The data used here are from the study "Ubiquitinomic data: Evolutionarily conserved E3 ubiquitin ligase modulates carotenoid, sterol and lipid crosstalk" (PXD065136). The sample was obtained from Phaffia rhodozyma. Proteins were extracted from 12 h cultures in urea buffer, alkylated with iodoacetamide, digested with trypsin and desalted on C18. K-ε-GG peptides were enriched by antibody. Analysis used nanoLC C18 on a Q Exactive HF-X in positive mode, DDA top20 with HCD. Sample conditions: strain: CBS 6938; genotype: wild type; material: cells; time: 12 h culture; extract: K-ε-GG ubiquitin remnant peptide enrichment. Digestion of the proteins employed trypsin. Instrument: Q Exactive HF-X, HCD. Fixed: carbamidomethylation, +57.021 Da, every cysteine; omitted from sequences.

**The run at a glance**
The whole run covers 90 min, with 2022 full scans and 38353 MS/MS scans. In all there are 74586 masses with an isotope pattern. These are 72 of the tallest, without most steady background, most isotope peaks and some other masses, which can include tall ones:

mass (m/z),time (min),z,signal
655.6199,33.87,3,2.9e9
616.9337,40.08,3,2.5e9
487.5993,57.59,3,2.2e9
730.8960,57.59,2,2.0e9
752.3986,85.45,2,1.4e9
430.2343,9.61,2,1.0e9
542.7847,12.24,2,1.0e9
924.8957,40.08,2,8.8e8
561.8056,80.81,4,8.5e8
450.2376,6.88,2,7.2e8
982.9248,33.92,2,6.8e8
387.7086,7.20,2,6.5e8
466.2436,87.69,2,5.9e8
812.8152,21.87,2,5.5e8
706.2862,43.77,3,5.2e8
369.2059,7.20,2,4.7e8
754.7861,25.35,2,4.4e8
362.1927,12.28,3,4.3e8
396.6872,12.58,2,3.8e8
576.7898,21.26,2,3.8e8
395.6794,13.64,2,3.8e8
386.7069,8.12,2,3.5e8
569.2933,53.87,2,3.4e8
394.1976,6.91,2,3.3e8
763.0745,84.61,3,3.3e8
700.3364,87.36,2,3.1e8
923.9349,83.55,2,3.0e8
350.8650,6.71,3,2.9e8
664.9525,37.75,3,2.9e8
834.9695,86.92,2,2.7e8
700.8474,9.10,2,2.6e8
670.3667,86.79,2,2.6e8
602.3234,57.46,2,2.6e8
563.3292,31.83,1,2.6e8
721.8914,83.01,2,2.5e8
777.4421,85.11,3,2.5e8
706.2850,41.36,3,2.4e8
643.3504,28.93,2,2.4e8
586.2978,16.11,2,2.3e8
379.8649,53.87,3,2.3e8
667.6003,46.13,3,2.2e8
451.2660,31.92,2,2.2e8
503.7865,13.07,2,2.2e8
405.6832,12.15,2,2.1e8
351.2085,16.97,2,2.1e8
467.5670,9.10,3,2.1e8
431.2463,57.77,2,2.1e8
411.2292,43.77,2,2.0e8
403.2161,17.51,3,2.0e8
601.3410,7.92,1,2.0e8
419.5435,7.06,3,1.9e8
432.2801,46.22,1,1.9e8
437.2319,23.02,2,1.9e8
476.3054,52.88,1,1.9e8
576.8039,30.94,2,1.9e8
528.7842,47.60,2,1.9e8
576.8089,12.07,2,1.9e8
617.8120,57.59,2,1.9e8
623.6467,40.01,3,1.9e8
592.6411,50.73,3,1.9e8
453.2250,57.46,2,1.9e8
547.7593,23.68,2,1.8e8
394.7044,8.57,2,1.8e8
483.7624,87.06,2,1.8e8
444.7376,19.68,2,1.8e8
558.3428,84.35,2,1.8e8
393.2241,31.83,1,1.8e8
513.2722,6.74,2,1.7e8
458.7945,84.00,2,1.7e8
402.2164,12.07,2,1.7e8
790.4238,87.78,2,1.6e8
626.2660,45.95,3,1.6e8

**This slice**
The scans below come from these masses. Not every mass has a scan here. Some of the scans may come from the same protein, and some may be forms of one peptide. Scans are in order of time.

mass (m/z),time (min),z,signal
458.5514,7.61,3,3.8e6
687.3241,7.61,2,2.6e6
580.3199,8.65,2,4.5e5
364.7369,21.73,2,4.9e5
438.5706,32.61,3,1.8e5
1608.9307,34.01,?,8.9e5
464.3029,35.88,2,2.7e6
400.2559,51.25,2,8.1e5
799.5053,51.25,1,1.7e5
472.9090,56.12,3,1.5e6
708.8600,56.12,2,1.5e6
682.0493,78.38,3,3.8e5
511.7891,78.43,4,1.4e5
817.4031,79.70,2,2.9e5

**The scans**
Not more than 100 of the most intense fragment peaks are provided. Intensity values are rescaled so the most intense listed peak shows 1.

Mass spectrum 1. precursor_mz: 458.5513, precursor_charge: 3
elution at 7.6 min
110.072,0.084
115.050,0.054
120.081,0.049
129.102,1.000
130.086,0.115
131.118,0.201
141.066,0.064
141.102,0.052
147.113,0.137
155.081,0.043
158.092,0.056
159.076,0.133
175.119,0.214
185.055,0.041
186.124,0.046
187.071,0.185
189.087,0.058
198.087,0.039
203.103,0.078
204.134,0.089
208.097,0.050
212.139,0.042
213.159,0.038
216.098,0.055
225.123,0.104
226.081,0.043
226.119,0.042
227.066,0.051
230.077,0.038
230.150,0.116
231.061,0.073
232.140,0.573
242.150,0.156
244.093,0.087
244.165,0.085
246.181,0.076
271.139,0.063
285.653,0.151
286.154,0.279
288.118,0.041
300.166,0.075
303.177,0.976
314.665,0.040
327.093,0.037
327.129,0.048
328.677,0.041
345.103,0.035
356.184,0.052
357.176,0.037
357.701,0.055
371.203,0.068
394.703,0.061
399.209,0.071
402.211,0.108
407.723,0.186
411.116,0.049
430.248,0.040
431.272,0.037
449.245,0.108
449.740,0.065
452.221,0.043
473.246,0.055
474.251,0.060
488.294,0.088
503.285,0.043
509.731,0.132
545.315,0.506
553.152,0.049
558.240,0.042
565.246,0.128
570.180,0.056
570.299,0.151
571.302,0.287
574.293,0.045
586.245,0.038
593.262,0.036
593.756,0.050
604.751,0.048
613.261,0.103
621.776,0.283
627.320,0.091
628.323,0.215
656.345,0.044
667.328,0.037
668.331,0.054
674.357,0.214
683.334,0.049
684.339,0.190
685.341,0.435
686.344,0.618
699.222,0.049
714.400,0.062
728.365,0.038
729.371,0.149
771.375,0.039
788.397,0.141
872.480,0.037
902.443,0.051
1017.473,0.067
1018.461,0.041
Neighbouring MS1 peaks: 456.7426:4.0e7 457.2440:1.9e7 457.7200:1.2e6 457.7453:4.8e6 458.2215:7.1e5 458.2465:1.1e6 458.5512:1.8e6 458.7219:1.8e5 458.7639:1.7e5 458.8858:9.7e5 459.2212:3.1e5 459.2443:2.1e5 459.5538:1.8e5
ID: IQDDNNEK(gg)AGR, confident, 99%
Fragment assignments: 303.18 = y3, 232.14 = y2, 545.32 = y4, 621.78 = y10-H2O^2, 286.15 = y3-NH3, 175.12 = y1, 674.36 = y5, 242.15 = b2, 788.40 = y6, 225.12 = b2-NH3, 371.20 = internal K(gg)AG, 1017.47 = y8, 394.70 = y6^2, 158.09 = y1-NH3, 902.44 = y7, 656.35 = y5-H2O, 558.24 = y9-NH3^2, 328.68 = y5-H2O^2, 771.38 = y6-NH3, 586.25 = b5, 357.18 = b3, 345.10 = internal DDN

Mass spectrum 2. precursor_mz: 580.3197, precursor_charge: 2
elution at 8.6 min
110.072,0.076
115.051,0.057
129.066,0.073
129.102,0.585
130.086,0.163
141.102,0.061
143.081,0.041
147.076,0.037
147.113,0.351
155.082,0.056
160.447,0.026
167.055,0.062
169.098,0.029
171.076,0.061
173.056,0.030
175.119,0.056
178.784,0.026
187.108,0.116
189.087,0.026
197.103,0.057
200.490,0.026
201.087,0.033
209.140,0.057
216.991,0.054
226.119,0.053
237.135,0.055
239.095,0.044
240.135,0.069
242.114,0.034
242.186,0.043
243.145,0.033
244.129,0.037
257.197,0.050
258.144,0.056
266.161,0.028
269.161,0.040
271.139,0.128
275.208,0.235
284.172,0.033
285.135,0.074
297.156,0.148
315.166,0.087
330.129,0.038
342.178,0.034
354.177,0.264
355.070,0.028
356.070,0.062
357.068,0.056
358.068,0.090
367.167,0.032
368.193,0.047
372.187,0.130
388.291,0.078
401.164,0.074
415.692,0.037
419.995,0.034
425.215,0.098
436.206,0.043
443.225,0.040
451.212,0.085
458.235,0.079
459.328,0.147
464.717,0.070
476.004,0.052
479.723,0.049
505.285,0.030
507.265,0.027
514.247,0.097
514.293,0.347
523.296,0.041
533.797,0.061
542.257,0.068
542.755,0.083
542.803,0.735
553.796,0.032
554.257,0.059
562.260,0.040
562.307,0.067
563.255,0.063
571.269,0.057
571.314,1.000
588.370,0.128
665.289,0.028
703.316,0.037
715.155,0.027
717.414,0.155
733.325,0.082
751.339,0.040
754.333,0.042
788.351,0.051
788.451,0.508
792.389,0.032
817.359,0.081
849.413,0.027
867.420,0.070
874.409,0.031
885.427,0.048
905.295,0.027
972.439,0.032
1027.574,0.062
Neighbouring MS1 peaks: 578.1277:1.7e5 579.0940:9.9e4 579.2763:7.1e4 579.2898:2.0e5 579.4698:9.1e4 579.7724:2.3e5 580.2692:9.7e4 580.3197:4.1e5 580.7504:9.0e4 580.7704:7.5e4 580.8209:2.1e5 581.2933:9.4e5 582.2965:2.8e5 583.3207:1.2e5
ID: EK(gg)AEEALKK, confident, 99%
Fragment assignments: 571.31 = parent-H2O^2, 129.10 = y1-H2O, 788.45 = y7, 147.11 = y1, 354.18 = b2-H2O, 275.21 = y2, 130.09 = y1-NH3, 717.41 = y6, 459.33 = y4, 372.19 = b2, 588.37 = y5, 425.22 = b3-H2O, 388.29 = y3, 401.16 = internal AEEA, 867.42 = b7-H2O, 554.26 = b4-H2O, 257.20 = y2-H2O, 885.43 = b7, 754.33 = b6-H2O, 443.23 = b3, 330.13 = internal AEE, 507.27 = b8^2

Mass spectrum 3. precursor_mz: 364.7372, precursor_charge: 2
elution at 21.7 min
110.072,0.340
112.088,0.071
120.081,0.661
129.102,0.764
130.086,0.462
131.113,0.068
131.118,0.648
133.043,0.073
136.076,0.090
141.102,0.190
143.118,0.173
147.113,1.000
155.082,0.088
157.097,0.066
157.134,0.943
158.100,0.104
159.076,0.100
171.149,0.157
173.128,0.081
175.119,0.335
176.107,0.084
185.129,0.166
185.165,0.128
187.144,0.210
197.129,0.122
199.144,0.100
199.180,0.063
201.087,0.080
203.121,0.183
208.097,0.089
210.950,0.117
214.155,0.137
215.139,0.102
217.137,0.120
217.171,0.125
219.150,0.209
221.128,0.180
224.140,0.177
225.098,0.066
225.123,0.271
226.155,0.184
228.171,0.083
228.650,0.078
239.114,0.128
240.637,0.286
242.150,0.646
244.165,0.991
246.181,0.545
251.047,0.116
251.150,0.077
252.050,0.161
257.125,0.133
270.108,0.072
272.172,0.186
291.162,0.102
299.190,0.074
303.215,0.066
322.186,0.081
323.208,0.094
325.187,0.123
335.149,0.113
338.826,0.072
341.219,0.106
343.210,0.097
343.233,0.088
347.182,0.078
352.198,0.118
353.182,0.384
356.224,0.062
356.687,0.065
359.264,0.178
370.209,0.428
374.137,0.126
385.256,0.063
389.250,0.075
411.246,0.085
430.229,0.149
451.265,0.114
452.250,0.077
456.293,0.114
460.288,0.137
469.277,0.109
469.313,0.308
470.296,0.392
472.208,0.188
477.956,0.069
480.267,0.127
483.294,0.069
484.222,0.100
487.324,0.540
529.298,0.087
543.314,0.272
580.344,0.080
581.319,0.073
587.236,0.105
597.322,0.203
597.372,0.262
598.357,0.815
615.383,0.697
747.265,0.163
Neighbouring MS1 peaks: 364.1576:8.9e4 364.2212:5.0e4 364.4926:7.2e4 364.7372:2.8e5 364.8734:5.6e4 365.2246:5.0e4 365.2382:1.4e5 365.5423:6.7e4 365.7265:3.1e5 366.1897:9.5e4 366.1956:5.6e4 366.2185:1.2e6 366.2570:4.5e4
ID: unassigned

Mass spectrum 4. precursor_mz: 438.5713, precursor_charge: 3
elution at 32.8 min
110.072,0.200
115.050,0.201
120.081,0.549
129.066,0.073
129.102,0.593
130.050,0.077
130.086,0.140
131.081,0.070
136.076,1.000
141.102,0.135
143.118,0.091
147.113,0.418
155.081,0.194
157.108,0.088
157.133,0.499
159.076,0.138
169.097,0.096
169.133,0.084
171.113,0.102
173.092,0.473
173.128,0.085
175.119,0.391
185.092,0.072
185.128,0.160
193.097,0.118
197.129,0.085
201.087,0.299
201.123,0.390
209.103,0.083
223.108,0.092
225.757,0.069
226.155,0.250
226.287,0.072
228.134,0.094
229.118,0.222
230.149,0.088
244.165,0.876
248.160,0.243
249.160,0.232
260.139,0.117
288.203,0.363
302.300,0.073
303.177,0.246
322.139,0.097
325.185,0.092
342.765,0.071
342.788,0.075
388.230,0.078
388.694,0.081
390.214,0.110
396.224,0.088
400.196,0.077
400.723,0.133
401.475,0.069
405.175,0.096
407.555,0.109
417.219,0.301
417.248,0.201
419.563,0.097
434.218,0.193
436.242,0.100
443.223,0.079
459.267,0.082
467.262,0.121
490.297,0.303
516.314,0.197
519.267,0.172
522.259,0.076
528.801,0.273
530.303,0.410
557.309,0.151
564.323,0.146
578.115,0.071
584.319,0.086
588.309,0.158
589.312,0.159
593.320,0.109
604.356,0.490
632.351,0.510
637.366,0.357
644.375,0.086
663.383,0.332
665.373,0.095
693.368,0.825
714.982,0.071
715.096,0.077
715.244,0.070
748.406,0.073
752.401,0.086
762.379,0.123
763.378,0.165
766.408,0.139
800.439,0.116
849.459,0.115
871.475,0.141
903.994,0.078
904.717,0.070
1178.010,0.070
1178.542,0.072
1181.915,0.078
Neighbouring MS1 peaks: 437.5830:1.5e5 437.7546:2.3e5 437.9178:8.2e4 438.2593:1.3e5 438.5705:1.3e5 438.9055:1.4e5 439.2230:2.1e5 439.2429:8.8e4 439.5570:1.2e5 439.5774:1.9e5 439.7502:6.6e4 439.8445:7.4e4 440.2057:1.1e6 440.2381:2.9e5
ID: AEK(gg)AHFVELR, confident, 99%
Fragment assignments: 120.08 = Imm-F, 173.09 = a2, 175.12 = y1, 288.20 = y2, 663.38 = y5, 201.09 = b2, 417.25 = y3, 110.07 = Imm-H, 516.31 = y4, 557.31 = y8^2, 871.48 = y7, 400.72 = y6^2, 800.44 = y6, 436.24 = y7^2, 157.11 = y1-H2O, 443.22 = b3

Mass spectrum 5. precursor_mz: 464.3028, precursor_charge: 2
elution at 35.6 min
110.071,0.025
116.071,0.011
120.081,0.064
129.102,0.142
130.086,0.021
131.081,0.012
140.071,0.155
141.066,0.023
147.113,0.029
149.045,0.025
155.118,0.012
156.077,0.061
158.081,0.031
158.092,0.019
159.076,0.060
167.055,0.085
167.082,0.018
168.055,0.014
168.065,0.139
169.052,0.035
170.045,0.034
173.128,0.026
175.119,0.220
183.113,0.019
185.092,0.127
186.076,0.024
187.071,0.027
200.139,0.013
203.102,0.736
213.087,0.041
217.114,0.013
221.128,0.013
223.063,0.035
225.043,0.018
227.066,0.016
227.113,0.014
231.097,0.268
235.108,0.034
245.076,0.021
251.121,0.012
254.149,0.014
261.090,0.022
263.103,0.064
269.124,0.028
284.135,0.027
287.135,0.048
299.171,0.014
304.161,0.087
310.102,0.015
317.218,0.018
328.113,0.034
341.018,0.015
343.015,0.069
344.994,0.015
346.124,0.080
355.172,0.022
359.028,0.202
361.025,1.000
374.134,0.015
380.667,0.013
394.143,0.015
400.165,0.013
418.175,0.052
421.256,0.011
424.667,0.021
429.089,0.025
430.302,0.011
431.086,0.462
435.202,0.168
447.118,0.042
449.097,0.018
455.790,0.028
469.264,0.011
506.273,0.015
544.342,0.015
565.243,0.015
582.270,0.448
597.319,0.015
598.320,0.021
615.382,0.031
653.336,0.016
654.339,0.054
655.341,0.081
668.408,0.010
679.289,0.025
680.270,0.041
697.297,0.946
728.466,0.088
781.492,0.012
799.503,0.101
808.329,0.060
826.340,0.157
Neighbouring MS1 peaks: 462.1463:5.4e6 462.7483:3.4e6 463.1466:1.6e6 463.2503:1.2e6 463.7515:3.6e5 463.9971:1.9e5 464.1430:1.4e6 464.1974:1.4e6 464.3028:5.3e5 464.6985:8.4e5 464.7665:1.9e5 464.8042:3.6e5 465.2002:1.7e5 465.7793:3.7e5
ID: KALANLGLK, fairly confident, 90%
Fragment assignments: 129.10 = y1-H2O, 799.50 = y8, 728.47 = y7, 615.38 = y6, 147.11 = y1, 455.79 = parent-NH3^2, 130.09 = y1-NH3, 183.11 = b2-NH3, 317.22 = y3, 544.34 = y5, 200.14 = b2, 781.49 = b8, 430.30 = y4, 668.41 = b7
Looks chimeric with: TEDFMER (2+), giving 175.12 = y1, 231.10 = b2, 304.16 = y2, 346.12 = b3, 435.20 = y3, 582.27 = y4, 697.30 = y5, 826.34 = y6

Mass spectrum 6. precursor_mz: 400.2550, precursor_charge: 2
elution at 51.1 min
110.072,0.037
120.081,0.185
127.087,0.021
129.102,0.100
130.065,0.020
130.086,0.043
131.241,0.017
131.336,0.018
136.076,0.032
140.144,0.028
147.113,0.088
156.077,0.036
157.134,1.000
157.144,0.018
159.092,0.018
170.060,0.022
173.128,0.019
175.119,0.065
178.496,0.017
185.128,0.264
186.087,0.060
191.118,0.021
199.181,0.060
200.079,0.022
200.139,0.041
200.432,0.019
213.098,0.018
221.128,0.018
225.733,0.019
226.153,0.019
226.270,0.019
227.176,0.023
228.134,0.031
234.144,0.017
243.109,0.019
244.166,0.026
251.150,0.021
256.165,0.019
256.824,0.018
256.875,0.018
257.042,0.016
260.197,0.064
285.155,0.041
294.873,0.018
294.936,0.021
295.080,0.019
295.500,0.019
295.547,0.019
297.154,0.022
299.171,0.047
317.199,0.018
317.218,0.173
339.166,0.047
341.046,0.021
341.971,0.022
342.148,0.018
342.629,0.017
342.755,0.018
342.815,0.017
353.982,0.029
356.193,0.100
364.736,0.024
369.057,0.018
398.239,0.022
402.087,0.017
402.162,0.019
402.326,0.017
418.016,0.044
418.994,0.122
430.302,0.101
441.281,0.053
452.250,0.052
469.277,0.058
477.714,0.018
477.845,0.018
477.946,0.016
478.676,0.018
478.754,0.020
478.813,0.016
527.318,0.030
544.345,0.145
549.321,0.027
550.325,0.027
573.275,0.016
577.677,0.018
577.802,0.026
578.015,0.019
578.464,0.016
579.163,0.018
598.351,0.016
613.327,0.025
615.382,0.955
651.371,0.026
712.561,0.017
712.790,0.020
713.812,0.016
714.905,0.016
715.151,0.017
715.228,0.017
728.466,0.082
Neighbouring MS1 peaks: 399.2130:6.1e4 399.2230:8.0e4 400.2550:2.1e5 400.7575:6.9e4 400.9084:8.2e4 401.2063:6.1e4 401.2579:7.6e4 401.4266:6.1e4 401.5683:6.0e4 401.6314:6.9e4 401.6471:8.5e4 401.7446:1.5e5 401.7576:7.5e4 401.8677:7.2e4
Compared with scan 5, this peptide measures about 128.10 Da lighter. The peaks in common include scan 5's y1, y3, y4, y5, y6 and y7.
ID: ALANLGLK, confident, 99%
Fragment assignments: 157.13 = a2, 615.38 = y6, 185.13 = b2, 317.22 = y3, 544.35 = y5, 430.30 = y4, 356.19 = internal ANLG, 129.10 = y1-H2O, 147.11 = y1, 728.47 = y7, 260.20 = y2, 186.09 = internal AN, 299.17 = internal LAN, 130.09 = y1-NH3, 200.14 = internal NL-CO, 285.16 = internal NLG, 228.13 = internal NL, 527.32 = y5-NH3, 364.74 = y7^2, 398.24 = internal NLGL, 256.17 = b3, 598.35 = y6-NH3

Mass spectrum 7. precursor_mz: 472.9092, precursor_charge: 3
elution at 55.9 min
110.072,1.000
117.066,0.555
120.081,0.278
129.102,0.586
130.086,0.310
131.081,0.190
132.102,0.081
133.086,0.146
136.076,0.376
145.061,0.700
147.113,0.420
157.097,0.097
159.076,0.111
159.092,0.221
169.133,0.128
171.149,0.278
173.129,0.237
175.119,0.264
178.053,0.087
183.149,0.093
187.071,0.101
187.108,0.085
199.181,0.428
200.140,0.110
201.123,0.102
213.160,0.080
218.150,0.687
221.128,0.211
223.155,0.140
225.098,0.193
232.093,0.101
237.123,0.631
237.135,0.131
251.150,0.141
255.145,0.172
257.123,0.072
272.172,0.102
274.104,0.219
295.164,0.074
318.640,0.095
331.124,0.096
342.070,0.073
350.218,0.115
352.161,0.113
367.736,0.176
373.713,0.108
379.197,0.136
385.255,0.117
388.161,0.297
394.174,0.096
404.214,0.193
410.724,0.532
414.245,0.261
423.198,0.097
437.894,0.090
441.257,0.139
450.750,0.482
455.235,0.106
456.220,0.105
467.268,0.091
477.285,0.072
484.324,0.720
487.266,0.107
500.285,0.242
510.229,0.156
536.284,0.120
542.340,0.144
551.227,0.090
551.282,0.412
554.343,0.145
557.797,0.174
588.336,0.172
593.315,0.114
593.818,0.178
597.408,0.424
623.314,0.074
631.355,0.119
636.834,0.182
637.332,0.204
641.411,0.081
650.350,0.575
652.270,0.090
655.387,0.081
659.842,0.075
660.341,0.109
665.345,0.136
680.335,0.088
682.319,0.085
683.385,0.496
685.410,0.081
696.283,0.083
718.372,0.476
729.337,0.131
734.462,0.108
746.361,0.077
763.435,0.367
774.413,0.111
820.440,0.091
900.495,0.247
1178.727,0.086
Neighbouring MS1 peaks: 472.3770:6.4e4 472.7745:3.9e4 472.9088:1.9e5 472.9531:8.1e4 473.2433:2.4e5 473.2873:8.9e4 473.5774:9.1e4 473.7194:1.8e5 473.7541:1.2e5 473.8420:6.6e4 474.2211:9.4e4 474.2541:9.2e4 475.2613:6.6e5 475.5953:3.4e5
ID: SGSADVHIVFGEAK, confident, 99%
Fragment assignments: 110.07 = Imm-H, 145.06 = b2, 218.15 = y2, 129.10 = y1-H2O, 650.35 = y6, 117.07 = a2, 450.75 = y8^2, 147.11 = y1, 551.28 = y5, 763.44 = y7, 130.09 = y1-NH3, 120.08 = Imm-F, 900.50 = y8, 500.29 = y9^2, 274.10 = internal SAD, 637.33 = y12^2 13C, 404.21 = y4, 636.83 = y12^2, 557.80 = y10^2, 665.35 = y13^2, 350.22 = internal VHI, 593.32 = y11^2, 352.16 = internal DVH, 200.14 = y2-H2O, 201.12 = y2-NH3, 232.09 = b3, 423.20 = internal ADVH, 331.12 = internal GSAD, 318.64 = b7-H2O^2

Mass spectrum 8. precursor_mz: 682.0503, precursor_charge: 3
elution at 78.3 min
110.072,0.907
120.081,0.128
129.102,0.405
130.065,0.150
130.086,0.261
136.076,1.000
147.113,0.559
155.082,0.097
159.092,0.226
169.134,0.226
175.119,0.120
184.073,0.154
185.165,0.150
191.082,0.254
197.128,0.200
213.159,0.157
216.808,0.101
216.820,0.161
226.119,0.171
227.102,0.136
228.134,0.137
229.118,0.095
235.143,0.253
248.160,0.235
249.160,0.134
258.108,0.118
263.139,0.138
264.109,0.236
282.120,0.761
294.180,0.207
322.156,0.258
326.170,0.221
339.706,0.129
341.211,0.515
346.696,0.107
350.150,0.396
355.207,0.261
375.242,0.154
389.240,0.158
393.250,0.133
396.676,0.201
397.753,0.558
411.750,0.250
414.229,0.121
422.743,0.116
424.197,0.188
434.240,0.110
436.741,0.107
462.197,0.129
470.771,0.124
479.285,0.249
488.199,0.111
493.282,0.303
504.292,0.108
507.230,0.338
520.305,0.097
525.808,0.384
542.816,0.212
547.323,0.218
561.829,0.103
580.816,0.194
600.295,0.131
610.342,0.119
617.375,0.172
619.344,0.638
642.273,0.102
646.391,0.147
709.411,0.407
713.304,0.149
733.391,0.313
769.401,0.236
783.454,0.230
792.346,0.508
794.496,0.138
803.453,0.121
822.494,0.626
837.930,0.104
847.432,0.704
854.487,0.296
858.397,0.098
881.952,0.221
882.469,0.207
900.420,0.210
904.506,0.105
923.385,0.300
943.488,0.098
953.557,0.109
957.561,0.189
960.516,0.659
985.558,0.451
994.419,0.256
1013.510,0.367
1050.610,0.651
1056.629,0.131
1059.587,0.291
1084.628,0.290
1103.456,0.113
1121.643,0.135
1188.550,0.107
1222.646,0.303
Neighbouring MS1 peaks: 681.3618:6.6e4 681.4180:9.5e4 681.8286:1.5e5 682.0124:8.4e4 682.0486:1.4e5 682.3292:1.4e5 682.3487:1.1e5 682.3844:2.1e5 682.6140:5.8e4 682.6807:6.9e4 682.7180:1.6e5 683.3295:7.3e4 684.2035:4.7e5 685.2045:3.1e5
ID: RPK(gg)NVLYVINNPEVFK, confident, 99%
Fragment assignments: 136.08 = Imm-Y, 847.43 = y7, 960.52 = y8, 619.34 = y5, 822.49 = b6, 147.11 = y1, 985.56 = b7, 709.41 = b5, 129.10 = y1-H2O, 733.39 = y6, 493.28 = b7^2, 1222.65 = y10, 1059.59 = y9, 1084.63 = b8, 130.09 = y1-NH3, 355.21 = b5^2, 411.75 = b6^2, 326.17 = internal PEV, 542.82 = b8^2, 294.18 = y2, 197.13 = y3^2, 957.56 = a7, 794.50 = a6, 393.25 = y3, 1056.63 = a8, 120.08 = Imm-F, 610.34 = b4, 346.70 = b5-NH3^2, 943.49 = y8-NH3

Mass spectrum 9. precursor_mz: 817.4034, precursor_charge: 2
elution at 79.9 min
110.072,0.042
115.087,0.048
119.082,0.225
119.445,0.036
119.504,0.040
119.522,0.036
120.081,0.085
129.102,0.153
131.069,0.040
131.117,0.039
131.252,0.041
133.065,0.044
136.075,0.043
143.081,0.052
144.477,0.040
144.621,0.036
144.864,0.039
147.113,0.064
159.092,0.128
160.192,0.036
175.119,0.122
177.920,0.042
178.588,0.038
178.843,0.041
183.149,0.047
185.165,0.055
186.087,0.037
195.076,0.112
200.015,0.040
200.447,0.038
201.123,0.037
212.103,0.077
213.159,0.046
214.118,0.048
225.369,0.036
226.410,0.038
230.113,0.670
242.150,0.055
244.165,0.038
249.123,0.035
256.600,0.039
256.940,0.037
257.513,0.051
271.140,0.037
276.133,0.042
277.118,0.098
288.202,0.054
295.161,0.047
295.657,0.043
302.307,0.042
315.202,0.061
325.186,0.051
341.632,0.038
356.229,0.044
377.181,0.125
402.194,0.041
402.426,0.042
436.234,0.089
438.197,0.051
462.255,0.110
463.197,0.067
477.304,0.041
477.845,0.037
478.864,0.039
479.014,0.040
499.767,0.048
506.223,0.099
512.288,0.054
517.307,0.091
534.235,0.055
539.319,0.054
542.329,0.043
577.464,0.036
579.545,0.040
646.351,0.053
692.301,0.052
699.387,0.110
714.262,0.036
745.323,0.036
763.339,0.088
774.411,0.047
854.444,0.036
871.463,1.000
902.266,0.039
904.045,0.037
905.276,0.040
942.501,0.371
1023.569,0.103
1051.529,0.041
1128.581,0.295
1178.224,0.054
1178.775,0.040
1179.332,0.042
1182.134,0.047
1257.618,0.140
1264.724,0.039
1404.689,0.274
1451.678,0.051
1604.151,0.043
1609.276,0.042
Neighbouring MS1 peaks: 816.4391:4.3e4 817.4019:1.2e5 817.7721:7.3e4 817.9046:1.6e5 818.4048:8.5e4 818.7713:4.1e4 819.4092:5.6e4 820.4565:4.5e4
ID: TQFEWAPQETQLR, confident, 99%
Fragment assignments: 871.46 = y7, 230.11 = b2, 942.50 = y8, 1128.58 = y9, 1404.69 = y11, 1257.62 = y10, 159.09 = Imm-W, 377.18 = b3, 175.12 = y1, 506.22 = b4, 277.12 = internal FE, 517.31 = y4, 436.23 = y7^2, 763.34 = b6, 120.08 = Imm-F, 212.10 = b2-H2O, 463.20 = internal FEW, 242.15 = internal QL, 534.24 = internal FEWA, 288.20 = y2, 646.35 = y5, 692.30 = b5, 774.41 = y6, 276.13 = internal QF, 745.32 = b6-H2O, 249.12 = internal FE-CO

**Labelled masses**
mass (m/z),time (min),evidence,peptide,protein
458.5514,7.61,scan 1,IQDDNNEK(gg)AGR,"alpha-1,3-glucan synthase (A0A0F7SRN7)"
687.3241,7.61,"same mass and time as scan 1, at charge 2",IQDDNNEK(gg)AGR,"alpha-1,3-glucan synthase (A0A0F7SRN7)"
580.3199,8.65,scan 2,EK(gg)AEEALKK,Nascent polypeptide-associated complex subunit alpha (A0A0F7SJD4)
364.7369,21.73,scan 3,unlabelled,-
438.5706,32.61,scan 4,AEK(gg)AHFVELR,"alpha-1,3-glucan synthase (A0A0F7SRN7)"
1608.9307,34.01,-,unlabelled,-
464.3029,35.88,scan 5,KALANLGLK,Nascent polypeptide-associated complex subunit alpha (A0A0F7SJD4)
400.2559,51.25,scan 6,ALANLGLK,Nascent polypeptide-associated complex subunit alpha (A0A0F7SJD4)
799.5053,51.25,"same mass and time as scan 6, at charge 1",ALANLGLK,Nascent polypeptide-associated complex subunit alpha (A0A0F7SJD4)
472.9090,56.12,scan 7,SGSADVHIVFGEAK,Nascent polypeptide-associated complex subunit alpha (A0A0F7SJD4)
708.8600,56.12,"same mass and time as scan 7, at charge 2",SGSADVHIVFGEAK,Nascent polypeptide-associated complex subunit alpha (A0A0F7SJD4)
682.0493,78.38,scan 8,RPK(gg)NVLYVINNPEVFK,Nascent polypeptide-associated complex subunit alpha (A0A0F7SJD4)
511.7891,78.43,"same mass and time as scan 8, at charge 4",RPK(gg)NVLYVINNPEVFK,Nascent polypeptide-associated complex subunit alpha (A0A0F7SJD4)
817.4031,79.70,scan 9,TQFEWAPQETQLR,"alpha-1,3-glucan synthase (A0A0F7SRN7)"

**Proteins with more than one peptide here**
- Scans 1, 4 and 9: 3 peptides of alpha-1,3-glucan synthase (A0A0F7SRN7, Phaffia rhodozyma). These scans cover residues 92-104, 1143-1153 and 1883-1892 of its 2369 residues.
- Scans 2, 5, 6, 7 and 8: 5 peptides of Nascent polypeptide-associated complex subunit alpha (A0A0F7SJD4, Phaffia rhodozyma). These scans cover residues 38-46, 58-87 and 160-168 of its 182 residues.